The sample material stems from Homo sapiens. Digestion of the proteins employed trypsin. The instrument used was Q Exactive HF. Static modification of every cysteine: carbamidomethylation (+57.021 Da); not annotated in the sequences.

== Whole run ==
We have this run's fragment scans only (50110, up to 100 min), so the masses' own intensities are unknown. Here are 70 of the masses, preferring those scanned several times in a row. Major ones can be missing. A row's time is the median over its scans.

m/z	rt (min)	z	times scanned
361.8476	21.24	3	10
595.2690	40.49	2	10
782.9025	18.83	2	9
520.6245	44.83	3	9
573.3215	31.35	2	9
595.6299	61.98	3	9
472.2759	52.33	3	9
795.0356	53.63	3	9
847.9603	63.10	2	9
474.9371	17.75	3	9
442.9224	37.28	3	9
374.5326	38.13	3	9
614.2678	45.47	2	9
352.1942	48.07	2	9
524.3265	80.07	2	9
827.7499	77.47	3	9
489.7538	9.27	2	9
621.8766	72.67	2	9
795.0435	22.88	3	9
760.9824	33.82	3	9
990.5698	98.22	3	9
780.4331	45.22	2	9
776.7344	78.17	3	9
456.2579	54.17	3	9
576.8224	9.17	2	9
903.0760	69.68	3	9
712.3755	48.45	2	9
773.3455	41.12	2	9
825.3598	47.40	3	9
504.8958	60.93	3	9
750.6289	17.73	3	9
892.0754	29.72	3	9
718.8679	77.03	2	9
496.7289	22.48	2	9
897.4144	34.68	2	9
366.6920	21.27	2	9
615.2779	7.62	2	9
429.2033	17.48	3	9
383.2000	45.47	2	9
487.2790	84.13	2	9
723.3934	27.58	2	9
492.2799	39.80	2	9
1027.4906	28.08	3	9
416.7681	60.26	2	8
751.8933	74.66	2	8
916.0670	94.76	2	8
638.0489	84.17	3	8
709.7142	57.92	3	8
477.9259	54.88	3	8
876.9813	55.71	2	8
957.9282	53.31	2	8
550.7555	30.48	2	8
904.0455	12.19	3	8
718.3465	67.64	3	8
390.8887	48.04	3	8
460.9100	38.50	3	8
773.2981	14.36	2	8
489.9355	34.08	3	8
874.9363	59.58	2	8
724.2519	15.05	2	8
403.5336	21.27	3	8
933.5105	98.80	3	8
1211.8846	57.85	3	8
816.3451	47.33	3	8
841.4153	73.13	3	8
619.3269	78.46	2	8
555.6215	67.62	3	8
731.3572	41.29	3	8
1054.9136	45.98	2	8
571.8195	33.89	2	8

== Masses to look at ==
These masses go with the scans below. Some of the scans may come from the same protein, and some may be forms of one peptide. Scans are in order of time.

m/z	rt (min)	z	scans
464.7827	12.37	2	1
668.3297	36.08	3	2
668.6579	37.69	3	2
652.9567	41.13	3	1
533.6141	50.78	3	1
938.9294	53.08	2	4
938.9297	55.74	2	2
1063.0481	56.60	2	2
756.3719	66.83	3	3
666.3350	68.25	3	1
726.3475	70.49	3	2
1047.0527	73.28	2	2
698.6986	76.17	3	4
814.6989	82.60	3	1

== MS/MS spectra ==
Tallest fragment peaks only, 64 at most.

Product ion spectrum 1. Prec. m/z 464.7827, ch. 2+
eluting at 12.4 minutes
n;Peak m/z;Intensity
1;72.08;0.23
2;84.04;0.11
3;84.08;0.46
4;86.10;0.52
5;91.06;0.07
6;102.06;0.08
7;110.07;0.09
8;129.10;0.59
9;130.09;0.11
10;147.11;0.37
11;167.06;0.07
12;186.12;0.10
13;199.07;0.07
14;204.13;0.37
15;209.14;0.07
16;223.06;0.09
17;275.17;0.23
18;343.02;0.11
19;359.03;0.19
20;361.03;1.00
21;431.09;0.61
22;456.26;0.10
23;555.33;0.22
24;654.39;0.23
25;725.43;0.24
Peak labels: 72.08 imm V, 84.08 imm K-NH3, 129.10 y(1)-H2O+, 130.09 y(1)-NH3+, 147.11 y(1)+, 186.12 y(2)-H2O+, 204.13 y(2)+, 275.17 y(3)+, 456.26 b(4)+, 555.33 b(5)+, 654.39 b(6)+, 725.43 b(7)+
Sequence: ARVQ[Deamidated]VVAGK 95%
Source protein: Kininogen-1 (KNG1, P01042)

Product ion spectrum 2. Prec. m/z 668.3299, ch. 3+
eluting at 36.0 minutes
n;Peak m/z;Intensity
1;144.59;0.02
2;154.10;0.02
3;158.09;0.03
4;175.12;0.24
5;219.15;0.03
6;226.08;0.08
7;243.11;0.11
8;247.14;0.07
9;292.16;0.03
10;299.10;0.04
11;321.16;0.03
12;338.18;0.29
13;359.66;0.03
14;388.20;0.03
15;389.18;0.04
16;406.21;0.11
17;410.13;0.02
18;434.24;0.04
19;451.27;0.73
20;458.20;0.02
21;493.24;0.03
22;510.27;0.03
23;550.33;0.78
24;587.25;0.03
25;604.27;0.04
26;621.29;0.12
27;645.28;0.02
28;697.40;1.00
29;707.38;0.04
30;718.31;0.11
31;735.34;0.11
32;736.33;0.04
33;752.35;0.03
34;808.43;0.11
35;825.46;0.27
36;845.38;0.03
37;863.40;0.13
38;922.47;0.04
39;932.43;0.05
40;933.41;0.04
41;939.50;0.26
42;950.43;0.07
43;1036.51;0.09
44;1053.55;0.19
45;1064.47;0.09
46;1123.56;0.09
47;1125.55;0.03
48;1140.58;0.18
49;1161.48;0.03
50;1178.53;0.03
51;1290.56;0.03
Peak labels: 158.09 y(1)-NH3+, 175.12 y(1)+, 219.15 int(FV-CO), 243.11 int(QN), 247.14 int(FV), 292.16 b(2)+, 321.16 y(2)-NH3+, 338.18 y(2)+, 359.66 b(6)-NH3++, 388.20 b(3)-H2O+, 389.18 b(3)-NH3+, 406.21 b(3)+, 434.24 y(3)-NH3+, 451.27 y(3)+, 458.20 int(SQNQ), 493.24 b(4)+, 550.33 y(4)+, 604.27 b(5)-NH3+, 621.29 b(5)+, 645.28 b(11)-NH3++, 697.40 y(5)+, 718.31 b(6)-NH3+, 735.34 b(6)+, 808.43 y(6)-NH3+, 825.46 y(6)+, 863.40 b(7)+, 922.47 y(7)-NH3+, 932.43 b(8)-H2O+, 933.41 b(8)-NH3+, 939.50 y(7)+, 950.43 b(8)+, 1036.51 y(8)-NH3+, 1053.55 y(8)+, 1064.47 b(9)+, 1123.56 y(9)-NH3+, 1140.58 y(9)+, 1161.48 b(10)-NH3+
Sequence: KYNSQNQSNNQFVLYR 99%
Source protein: Kininogen-1 (KNG1, P01042)

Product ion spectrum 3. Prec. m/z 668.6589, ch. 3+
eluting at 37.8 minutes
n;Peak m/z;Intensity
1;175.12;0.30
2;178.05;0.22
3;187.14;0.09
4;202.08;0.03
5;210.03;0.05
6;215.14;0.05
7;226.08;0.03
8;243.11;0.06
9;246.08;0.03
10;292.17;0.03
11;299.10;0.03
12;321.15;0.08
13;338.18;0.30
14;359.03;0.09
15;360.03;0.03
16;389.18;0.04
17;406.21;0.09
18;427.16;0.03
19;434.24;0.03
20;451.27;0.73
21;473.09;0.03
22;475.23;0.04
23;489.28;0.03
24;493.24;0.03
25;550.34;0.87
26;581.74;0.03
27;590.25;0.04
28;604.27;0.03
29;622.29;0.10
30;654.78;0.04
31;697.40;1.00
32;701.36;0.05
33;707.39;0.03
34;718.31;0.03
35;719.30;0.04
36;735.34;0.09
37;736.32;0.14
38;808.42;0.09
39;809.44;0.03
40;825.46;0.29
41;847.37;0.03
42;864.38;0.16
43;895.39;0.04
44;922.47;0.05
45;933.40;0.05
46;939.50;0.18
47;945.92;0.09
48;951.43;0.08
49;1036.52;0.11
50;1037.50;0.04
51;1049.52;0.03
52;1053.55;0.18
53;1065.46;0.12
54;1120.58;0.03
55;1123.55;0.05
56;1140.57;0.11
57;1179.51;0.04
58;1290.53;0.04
Against scan 2, the neutral mass is about 0.99 Da heavier. Shared peaks include that scan's y(2)+, y(3)+, y(4)+, y(5)+, y(6)+, y(7)+, y(8)+ and y(9)+. Moved by the same mass: scan 2's b(5)+ to 622.29, b(6)+ to 736.32, b(7)+ to 864.38, b(8)+ to 951.43, b(9)+ to 1065.46.
Peak labels: 175.12 y(1)+, 202.08 int(NS), 243.11 int(NQ), 292.17 b(2)+, 321.15 y(2)-NH3+, 338.18 y(2)+, 389.18 b(3)-NH3+, 406.21 b(3)+, 434.24 y(3)-NH3+, 451.27 y(3)+, 475.23 b(4)-H2O+, 493.24 b(4)+, 550.34 y(4)+, 581.74 b(10)-NH3++, 590.25 b(10)++, 604.27 b(5)-H2O+, 622.29 b(5)+, 697.40 y(5)+, 718.31 b(6)-H2O+, 719.30 b(6)-NH3+, 736.32 b(6)+, 808.42 y(6)-NH3+, 825.46 y(6)+, 847.37 b(7)-NH3+, 864.38 b(7)+, 922.47 y(7)-NH3+, 933.40 b(8)-H2O+, 939.50 y(7)+, 951.43 b(8)+, 1036.52 y(8)-NH3+, 1053.55 y(8)+, 1065.46 b(9)+, 1123.55 y(9)-NH3+, 1140.57 y(9)+, 1179.51 b(10)+, 1290.53 b(11)-NH3+
Sequence: KYNSQ[Deamidated]NQSNNQFVLYR 95%
Source protein: Kininogen-1 (KNG1, P01042)

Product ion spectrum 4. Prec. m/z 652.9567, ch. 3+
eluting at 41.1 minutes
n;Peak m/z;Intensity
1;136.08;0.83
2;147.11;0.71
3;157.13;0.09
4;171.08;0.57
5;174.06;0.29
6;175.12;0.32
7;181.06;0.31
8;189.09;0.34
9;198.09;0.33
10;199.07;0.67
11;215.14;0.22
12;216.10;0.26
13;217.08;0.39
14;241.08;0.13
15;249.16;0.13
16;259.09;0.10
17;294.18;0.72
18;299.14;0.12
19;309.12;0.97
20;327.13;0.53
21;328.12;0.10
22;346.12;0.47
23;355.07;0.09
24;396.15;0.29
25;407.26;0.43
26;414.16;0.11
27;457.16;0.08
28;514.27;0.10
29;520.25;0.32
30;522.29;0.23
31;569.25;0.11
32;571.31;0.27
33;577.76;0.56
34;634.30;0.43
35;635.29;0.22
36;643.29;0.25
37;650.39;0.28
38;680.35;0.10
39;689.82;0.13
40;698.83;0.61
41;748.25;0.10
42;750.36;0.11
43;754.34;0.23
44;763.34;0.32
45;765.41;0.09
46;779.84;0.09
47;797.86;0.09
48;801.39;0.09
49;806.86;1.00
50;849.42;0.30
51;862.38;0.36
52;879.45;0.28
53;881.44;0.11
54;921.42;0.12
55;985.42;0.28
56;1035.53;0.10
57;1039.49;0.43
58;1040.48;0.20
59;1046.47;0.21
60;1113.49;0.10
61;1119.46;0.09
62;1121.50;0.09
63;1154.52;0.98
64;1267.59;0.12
Peak labels: 147.11 y(1)+, 189.09 a(2)+, 198.09 int(SQ-H2O), 199.07 b(2)-H2O+, 216.10 int(SQ), 217.08 b(2)+, 241.08 int(EE-H2O), 259.09 int(EE), 294.18 y(2)+, 327.13 b(3)-H2O+, 328.12 b(3)-NH3+, 346.12 int(SEE), 407.26 y(3)+, 414.16 b(4)-H2O+, 520.25 y(8)++, 522.29 y(4)+, 569.25 y(9)-NH3++, 577.76 y(9)++, 634.30 y(10)++, 650.39 y(5)+, 689.82 y(11)-H2O++, 698.83 y(11)++, 754.34 y(12)-H2O++, 763.34 y(12)++, 765.41 y(6)+, 797.86 y(13)-H2O++, 806.86 y(13)++, 862.38 y(14)-NH3++, 879.45 y(7)+, 1039.49 y(8)+, 1154.52 y(9)+, 1267.59 y(10)+
Sequence: ESQSEEIDCNDKDLFK 99%
Source protein: Kininogen-1 (KNG1, P01042)

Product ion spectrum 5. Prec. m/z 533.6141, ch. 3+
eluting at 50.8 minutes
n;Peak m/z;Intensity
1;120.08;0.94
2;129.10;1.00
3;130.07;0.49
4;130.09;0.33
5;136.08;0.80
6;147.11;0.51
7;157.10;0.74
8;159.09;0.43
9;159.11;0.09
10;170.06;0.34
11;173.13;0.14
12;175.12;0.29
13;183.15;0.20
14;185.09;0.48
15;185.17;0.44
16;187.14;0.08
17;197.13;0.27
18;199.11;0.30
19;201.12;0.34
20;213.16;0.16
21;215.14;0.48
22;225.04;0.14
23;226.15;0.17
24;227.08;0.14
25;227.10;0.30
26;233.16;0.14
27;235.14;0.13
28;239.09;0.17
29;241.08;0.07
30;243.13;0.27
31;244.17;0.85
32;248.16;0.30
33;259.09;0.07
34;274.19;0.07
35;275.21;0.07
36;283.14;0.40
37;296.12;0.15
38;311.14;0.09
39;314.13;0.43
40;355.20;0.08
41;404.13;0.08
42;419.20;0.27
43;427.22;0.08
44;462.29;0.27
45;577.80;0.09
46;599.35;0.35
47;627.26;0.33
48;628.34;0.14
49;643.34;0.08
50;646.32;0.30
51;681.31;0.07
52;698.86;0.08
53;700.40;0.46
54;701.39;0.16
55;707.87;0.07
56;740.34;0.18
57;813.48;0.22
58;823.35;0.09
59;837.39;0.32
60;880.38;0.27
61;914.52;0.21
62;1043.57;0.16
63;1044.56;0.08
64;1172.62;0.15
Peak labels: 129.10 y(1)-H2O+, 130.09 y(1)-NH3+, 147.11 y(1)+, 157.10 a(2)+, 185.09 b(2)+, 248.16 y(2)+, 296.12 b(3)-H2O+, 314.13 b(3)+, 427.22 b(4)+, 462.29 y(4)+, 577.80 y(10)-H2O++, 599.35 y(5)+, 643.34 y(11)++, 698.86 y(12)-H2O++, 700.40 y(6)+, 707.87 y(12)++, 813.48 y(7)+, 914.52 y(8)+, 1043.57 y(9)+, 1172.62 y(10)+
Sequence: SPELEETLTHTITK 99%
Source protein: Kininogen-1 (KNG1, P01042)

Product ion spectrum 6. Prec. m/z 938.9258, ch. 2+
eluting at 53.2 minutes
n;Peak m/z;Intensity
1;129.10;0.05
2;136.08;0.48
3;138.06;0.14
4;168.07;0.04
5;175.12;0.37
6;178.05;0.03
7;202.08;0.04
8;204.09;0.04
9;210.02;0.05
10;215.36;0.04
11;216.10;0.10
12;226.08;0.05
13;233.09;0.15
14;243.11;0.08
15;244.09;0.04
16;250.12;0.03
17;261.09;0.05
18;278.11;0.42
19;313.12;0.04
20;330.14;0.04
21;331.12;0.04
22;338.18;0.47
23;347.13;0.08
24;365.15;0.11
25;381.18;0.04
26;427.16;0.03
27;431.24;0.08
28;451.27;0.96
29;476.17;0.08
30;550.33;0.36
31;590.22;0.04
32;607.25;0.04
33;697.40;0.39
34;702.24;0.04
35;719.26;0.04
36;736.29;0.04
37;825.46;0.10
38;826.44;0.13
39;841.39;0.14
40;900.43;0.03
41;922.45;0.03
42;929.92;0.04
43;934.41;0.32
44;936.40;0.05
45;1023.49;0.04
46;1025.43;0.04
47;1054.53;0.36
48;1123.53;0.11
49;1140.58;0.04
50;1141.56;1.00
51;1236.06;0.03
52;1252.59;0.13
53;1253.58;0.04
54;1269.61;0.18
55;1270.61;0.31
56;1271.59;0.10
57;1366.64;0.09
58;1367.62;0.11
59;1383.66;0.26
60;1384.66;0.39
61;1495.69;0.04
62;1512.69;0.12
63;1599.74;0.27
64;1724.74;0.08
Peak labels: 136.08 imm Y, 175.12 y(1)+, 202.08 int(NS), 216.10 int(SQ), 243.11 int(QN), 244.09 int(NQ[Deamidated]), 250.12 a(2)+, 261.09 b(2)-NH3+, 278.11 b(2)+, 313.12 int(NQ[Deamidated]S-H2O), 330.14 int(NSQ), 331.12 int(NQ[Deamidated]S), 338.18 y(2)+, 347.13 b(3)-H2O+, 365.15 b(3)+, 451.27 y(3)+, 476.17 b(4)-NH3+, 550.33 y(4)+, 590.22 b(5)-NH3+, 607.25 b(5)+, 697.40 y(5)+, 719.26 b(6)-NH3+, 736.29 b(6)+, 826.44 y(6)+, 929.92 p-H2O++, 1054.53 y(8)+, 1141.56 y(9)+, 1252.59 y(10)-H2O+, 1253.58 y(10)-NH3+, 1270.61 y(10)+, 1366.64 y(11)-H2O+, 1367.62 y(11)-NH3+, 1384.66 y(11)+, 1495.69 y(12)-NH3+, 1512.69 y(12)+, 1599.74 y(13)+
Sequence: YNSQNQ[Deamidated]SNNQ[Deamidated]FVLYR 45%; alternatively YNSQNQ[Deamidated]SN[Deamidated]NQFVLYR 25%; alternatively YNSQNQ[Deamidated]SNN[Deamidated]QFVLYR 25%
Source protein: Kininogen-1 (KNG1, P01042)

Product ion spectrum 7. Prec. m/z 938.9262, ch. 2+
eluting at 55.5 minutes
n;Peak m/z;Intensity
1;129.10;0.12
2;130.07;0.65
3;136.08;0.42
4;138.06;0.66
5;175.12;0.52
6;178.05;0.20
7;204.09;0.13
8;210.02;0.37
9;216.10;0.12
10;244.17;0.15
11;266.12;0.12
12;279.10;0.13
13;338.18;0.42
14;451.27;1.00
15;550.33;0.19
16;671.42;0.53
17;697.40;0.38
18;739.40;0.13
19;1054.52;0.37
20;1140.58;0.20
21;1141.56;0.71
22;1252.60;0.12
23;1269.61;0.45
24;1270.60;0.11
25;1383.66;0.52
Relative to scan 3, the neutral mass is about 127.12 Da lighter. Recurring here: scan 3's y(1)+, y(2)+, y(3)+, y(4)+ and y(5)+. Moved by the same mass: scan 3's b(3)+ to 279.10 (b(2)+ here).
Peak labels: 136.08 imm Y, 175.12 y(1)+, 216.10 int(SQ), 279.10 b(2)+, 338.18 y(2)+, 451.27 y(3)+, 550.33 y(4)+, 697.40 y(5)+, 1054.52 y(8)+, 1141.56 y(9)+, 1252.60 y(10)-NH3+, 1269.61 y(10)+, 1383.66 y(11)+
Sequence: YN[Deamidated]SQNQSNNQ[Deamidated]FVLYR 60%; alternatively YN[Deamidated]SQNQSN[Deamidated]NQFVLYR 20%; alternatively YN[Deamidated]SQNQSNN[Deamidated]QFVLYR 20%
Source protein: Kininogen-1 (KNG1, P01042)

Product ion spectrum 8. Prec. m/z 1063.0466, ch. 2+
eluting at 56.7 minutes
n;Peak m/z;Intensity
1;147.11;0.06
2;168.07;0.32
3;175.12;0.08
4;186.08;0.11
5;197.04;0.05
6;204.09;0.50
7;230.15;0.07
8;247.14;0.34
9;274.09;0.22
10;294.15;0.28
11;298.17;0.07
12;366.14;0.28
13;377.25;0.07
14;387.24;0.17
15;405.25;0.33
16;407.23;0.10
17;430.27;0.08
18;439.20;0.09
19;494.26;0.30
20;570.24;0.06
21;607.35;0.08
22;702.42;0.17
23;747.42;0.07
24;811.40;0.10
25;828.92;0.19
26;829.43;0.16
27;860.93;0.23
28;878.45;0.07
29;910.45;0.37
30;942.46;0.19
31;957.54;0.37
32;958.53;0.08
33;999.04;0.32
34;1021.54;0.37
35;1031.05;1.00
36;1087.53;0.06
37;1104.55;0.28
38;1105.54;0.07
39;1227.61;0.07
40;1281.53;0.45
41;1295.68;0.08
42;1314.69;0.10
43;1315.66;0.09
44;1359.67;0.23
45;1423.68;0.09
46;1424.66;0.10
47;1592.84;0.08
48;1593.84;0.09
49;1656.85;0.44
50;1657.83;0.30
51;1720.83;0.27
Peak labels: 147.11 y(1)+, 230.15 y(2)-CH4SO+, 294.15 y(2)+, 298.17 int(PTV), 377.25 a(3)+, 387.24 b(3)-H2O+, 405.25 b(3)+, 407.23 y(3)+, 430.27 y(4)-CH4SO+, 494.26 y(4)+, 607.35 y(5)+, 702.42 b(6)+, 811.40 y(7)+, 828.92 y(15)-CH4SO++, 860.93 y(15)++, 942.46 y(16)++, 957.54 y(9)-CH4SO+, 1021.54 y(9)+, 1031.05 p-CH4SO++, 1087.53 b(9)-NH3+, 1104.55 b(9)+, 1314.69 b(11)+, 1359.67 y(12)-CH4SO+, 1423.68 y(12)+, 1656.85 y(15)-CH4SO+, 1720.83 y(15)+
Sequence: KIYPTVNCQPLGM[Oxidation]ISLM[Oxidation]K 99%
Source protein: Kininogen-1 (KNG1, P01042)

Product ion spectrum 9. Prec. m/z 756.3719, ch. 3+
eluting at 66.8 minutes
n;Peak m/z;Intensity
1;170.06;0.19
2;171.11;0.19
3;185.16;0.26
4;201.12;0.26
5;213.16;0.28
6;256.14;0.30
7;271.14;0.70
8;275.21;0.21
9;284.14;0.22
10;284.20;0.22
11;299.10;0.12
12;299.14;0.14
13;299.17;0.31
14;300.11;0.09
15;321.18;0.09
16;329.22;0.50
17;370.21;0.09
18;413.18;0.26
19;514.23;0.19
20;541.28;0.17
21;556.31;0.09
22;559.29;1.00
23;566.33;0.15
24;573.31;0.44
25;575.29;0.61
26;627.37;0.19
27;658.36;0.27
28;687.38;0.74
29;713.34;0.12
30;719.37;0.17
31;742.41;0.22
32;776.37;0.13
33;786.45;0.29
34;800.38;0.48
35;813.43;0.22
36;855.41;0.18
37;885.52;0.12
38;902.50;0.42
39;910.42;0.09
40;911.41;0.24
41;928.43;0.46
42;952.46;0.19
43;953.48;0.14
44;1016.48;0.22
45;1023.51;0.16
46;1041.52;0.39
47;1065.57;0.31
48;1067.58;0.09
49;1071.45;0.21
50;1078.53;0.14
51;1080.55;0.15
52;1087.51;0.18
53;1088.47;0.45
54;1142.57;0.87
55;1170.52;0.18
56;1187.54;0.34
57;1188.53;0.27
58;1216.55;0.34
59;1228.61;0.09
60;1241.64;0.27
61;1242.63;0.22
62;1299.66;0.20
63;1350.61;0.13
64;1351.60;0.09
Peak labels: none
Sequence: unidentified

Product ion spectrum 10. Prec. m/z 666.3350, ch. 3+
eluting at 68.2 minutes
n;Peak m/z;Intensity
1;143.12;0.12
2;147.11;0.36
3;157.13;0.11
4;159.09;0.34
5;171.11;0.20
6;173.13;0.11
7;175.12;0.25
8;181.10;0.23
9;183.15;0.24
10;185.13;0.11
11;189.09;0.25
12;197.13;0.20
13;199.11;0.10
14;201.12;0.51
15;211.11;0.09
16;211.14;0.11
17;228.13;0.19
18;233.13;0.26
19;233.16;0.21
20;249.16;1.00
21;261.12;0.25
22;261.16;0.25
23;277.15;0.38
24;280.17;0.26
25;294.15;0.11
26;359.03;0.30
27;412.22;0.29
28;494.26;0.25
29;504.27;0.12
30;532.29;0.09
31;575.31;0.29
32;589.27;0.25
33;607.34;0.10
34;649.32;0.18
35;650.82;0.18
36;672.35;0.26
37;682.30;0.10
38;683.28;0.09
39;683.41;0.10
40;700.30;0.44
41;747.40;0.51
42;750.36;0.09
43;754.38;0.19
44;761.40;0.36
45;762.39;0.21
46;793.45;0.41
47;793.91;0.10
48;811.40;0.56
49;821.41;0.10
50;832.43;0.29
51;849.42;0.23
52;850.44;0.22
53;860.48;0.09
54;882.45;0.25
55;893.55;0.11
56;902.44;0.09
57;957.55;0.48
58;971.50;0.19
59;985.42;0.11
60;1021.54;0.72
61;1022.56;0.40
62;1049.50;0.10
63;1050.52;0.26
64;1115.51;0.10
Relative to scan 8, this peptide measures about 128.10 Da lighter. Recurring here: that scan's y(1)+, y(2)+, y(4)+, y(5)+, y(7)+ and y(9)+. Shifted by that mass: that scan's b(3)+ to 277.15 (b(2)+ here).
Peak labels: 147.11 y(1)+, 249.16 a(2)+, 277.15 b(2)+, 294.15 y(2)+, 412.22 int(PTVN), 494.26 y(4)+, 607.34 y(5)+, 700.30 int(PTVNCQ), 747.40 y(7)-CH4SO+, 754.38 y(6)+, 811.40 y(7)+, 957.55 y(9)-CH4SO+, 1021.54 y(9)+
Sequence: IYPTVNCQPLGM[Oxidation]ISLM[Oxidation]K 99%
Source protein: Kininogen-1 (KNG1, P01042)

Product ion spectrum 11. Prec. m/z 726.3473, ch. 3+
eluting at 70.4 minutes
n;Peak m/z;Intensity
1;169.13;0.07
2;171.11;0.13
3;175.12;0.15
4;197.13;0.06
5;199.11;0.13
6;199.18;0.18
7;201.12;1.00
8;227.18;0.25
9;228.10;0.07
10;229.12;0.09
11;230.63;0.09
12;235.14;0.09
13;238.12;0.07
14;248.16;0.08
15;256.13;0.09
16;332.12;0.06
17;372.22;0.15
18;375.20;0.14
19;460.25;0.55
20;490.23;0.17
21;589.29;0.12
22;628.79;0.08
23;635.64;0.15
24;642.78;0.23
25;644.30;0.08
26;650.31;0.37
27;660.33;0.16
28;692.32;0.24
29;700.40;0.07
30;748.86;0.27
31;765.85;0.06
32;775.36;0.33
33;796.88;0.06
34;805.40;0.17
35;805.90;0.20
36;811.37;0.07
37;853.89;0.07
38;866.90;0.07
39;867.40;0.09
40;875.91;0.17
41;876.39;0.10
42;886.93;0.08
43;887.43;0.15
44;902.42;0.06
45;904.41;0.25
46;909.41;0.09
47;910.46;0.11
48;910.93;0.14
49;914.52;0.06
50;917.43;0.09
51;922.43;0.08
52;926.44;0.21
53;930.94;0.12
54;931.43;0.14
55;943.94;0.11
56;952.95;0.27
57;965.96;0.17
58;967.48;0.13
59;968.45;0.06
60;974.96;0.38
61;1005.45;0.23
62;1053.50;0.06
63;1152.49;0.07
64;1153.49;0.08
Peak labels: 201.12 a(2)+, 229.12 b(2)+, 248.16 y(2)+, 650.31 y(17)+++, 700.40 y(6)+, 866.90 y(15)-H2O++, 867.40 y(15)-NH3++, 875.91 y(15)++, 914.52 y(8)+, 917.43 y(16)-H2O++, 926.44 y(16)++, 965.96 y(17)-H2O++, 967.48 b(9)+, 974.96 y(17)++
Sequence: DIPTNSPELEETLTHTITK with a calcium ion in place of two protons (+37.947 Da) (unlocalised) 40%; alternatively something else 60%
Source protein: Kininogen-1 (KNG1, P01042), if the peptide is right

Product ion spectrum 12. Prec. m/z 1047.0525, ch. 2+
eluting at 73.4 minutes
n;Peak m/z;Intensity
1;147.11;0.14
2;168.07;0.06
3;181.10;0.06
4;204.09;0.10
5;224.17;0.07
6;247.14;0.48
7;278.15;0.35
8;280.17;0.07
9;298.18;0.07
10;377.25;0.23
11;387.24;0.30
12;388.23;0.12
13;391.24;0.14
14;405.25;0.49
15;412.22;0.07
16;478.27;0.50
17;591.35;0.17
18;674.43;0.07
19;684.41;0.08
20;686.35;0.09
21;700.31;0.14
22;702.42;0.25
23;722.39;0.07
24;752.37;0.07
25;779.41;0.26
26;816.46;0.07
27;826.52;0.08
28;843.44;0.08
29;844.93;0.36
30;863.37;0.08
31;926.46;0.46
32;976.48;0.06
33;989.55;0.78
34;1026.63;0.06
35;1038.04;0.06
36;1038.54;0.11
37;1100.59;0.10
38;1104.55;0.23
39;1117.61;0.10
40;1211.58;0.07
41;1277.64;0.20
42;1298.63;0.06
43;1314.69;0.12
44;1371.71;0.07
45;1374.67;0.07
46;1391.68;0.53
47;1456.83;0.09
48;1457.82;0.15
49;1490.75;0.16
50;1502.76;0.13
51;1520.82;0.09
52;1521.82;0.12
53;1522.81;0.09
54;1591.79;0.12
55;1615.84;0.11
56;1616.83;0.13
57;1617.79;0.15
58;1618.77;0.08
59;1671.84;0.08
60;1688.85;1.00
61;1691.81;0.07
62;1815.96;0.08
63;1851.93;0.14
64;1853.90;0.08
Against scan 8, this peptide measures about 31.99 Da lighter. Recurring here: that scan's b(3)+, b(6)+, b(9)+, b(11)+ and y(1)+. Moved by the same mass, divided by the ion's charge: that scan's y(7)+ to 779.41, y(9)+ to 989.55, y(12)+ to 1391.68, y(15)+ to 1688.85, y(15)++ to 844.93.
Peak labels: 147.11 y(1)+, 224.17 b(2)-H2O+, 278.15 y(2)+, 280.17 int(PTV-H2O), 298.18 int(PTV), 377.25 a(3)+, 387.24 b(3)-H2O+, 388.23 b(3)-NH3+, 391.24 y(3)+, 405.25 b(3)+, 412.22 int(PTVN), 478.27 y(4)+, 591.35 y(5)+, 674.43 a(6)+, 684.41 b(6)-H2O+, 686.35 b(12)++, 700.31 int(PTVNCQ), 702.42 b(6)+, 722.39 y(6)+, 779.41 y(7)+, 816.46 b(7)+, 844.93 y(15)++, 926.46 y(16)++, 976.48 b(8)+, 989.55 y(9)+, 1038.04 p-H2O++, 1038.54 p-NH3++, 1100.59 y(10)-NH3+, 1104.55 b(9)+, 1117.61 y(10)+, 1277.64 y(11)+, 1314.69 b(11)+, 1371.71 b(12)+, 1374.67 y(12)-NH3+, 1391.68 y(12)+, 1490.75 y(13)+, 1502.76 b(13)+, 1591.79 y(14)+, 1615.84 b(14)+, 1688.85 y(15)+, 1815.96 b(16)+
Sequence: KIYPTVNCQPLGMISLMK 99%
Source protein: Kininogen-1 (KNG1, P01042)

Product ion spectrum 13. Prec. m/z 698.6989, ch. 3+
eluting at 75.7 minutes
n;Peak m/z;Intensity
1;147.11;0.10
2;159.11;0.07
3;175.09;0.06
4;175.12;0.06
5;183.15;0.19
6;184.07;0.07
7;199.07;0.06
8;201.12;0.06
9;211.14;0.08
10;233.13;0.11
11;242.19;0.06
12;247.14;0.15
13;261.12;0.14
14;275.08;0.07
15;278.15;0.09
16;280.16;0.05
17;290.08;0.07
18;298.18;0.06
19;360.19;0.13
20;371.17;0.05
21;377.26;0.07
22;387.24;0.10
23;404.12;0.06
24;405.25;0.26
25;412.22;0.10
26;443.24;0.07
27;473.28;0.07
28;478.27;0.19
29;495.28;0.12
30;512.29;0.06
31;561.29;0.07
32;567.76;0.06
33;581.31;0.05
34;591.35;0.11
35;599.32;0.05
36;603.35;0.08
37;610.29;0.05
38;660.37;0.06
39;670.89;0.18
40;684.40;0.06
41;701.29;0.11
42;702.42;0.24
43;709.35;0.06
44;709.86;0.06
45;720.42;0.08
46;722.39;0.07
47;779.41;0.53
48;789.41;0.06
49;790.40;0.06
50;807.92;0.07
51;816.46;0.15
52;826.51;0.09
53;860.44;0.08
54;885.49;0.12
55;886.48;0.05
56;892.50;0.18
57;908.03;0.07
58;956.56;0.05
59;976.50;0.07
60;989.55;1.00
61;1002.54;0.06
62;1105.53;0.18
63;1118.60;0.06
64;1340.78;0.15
Against scan 12, the neutral mass is about 0.98 Da heavier. Recurring here: that scan's b(8)+, y(1)+, y(2)+, y(4)+, y(5)+, y(6)+, y(7)+ and y(9)+. Moved by the same mass: that scan's b(9)+ to 1105.53, y(10)+ to 1118.60.
Peak labels: 147.11 y(1)+, 183.15 int(PL-CO), 201.12 int(TV), 211.14 int(PL), 242.19 b(2)+, 261.12 y(2)-NH3+, 275.08 int(NC), 278.15 y(2)+, 280.16 int(PTV-H2O), 290.08 int(CQ[Deamidated]), 298.18 int(PTV), 377.26 a(3)+, 387.24 b(3)-H2O+, 404.12 int(NCQ[Deamidated]), 405.25 b(3)+, 412.22 int(PTVN), 478.27 y(4)+, 495.28 y(9)++, 512.29 int(PLGMI), 591.35 y(5)+, 599.32 int(PLGMIS), 603.35 b(5)+, 684.40 b(6)-H2O+, 701.29 int(PTVNCQ[Deamidated]), 702.42 b(6)+, 722.39 y(6)+, 779.41 y(7)+, 816.46 b(7)+, 892.50 y(8)+, 976.50 b(8)+, 989.55 y(9)+, 1105.53 b(9)+, 1118.60 y(10)+
Sequence: KIYPTVNCQ[Deamidated]PLGMISLMK 99%
Source protein: Kininogen-1 (KNG1, P01042)

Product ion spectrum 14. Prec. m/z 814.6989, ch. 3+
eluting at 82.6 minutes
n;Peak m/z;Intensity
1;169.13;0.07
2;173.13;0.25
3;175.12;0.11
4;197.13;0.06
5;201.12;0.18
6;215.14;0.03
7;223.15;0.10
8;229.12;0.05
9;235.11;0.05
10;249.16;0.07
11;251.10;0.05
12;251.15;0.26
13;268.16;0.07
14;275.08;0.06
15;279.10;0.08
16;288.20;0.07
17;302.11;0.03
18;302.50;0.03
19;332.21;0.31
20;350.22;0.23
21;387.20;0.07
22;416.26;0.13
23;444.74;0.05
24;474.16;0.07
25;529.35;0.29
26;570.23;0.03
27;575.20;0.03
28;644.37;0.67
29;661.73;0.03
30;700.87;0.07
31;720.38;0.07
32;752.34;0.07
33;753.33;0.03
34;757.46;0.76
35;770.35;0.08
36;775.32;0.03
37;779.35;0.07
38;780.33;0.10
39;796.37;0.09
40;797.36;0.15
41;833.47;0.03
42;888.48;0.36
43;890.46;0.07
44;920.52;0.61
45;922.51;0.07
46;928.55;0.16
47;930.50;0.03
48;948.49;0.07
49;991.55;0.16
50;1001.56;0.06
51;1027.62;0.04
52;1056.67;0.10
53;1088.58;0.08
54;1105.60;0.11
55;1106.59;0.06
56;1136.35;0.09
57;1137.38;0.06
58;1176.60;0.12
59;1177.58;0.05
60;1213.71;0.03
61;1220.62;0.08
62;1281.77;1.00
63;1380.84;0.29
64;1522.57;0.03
Peak labels: 173.13 a(2)+, 175.12 y(1)+, 201.12 b(2)+, 229.12 int(ID), 235.11 int(AY), 288.20 y(2)+, 302.11 int(WN[Deamidated]), 387.20 b(3)+, 416.26 y(3)+, 474.16 int(WN[Deamidated]GD), 529.35 y(4)+, 644.37 y(5)+, 757.46 y(6)+, 775.32 b(7)+, 797.36 y(13)-NH3++, 920.52 y(7)+, 991.55 y(8)+, 1088.58 y(9)-NH3+, 1105.60 y(9)+, 1220.62 y(10)+, 1522.57 b(14)+
Sequence: SLWN[Deamidated]GDTGECTDNAYIDIQLR 90%
Source protein: Kininogen-1 (KNG1, P01042)

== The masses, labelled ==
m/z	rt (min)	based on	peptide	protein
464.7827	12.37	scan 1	ARVQ[Deamidated]VVAGK	KNG1
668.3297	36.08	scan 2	KYNSQNQSNNQFVLYR	KNG1
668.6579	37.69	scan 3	KYNSQ[Deamidated]NQSNNQFVLYR	KNG1
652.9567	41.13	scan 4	ESQSEEIDCNDKDLFK	KNG1
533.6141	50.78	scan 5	SPELEETLTHTITK	KNG1
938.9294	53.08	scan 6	YNSQNQ[Deamidated]SNNQ[Deamidated]FVLYR (site uncertain)	KNG1
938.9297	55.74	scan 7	YN[Deamidated]SQNQSNNQ[Deamidated]FVLYR (site uncertain)	KNG1
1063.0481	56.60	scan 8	KIYPTVNCQPLGM[Oxidation]ISLM[Oxidation]K	KNG1
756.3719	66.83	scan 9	no label	-
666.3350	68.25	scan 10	IYPTVNCQPLGM[Oxidation]ISLM[Oxidation]K	KNG1
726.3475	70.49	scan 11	DIPTNSPELEETLTHTITK plus a calcium ion in place of two protons (+37.947 Da), site not determined (only a guess)	KNG1, if the peptide is right
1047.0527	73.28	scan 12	KIYPTVNCQPLGMISLMK	KNG1
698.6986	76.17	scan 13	KIYPTVNCQ[Deamidated]PLGMISLMK	KNG1
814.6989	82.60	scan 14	SLWN[Deamidated]GDTGECTDNAYIDIQLR	KNG1

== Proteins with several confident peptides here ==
- Scans 1, 2, 3, 4, 5, 6, 7, 8, 10, 12, 13 and 14: 8 peptides of Kininogen-1 (KNG1, P01042). These scans cover residues 20-35, 43-58, 220-240, 275-288, 307-315 and 363-380 of its 644 residues. Scan 11 may belong here too.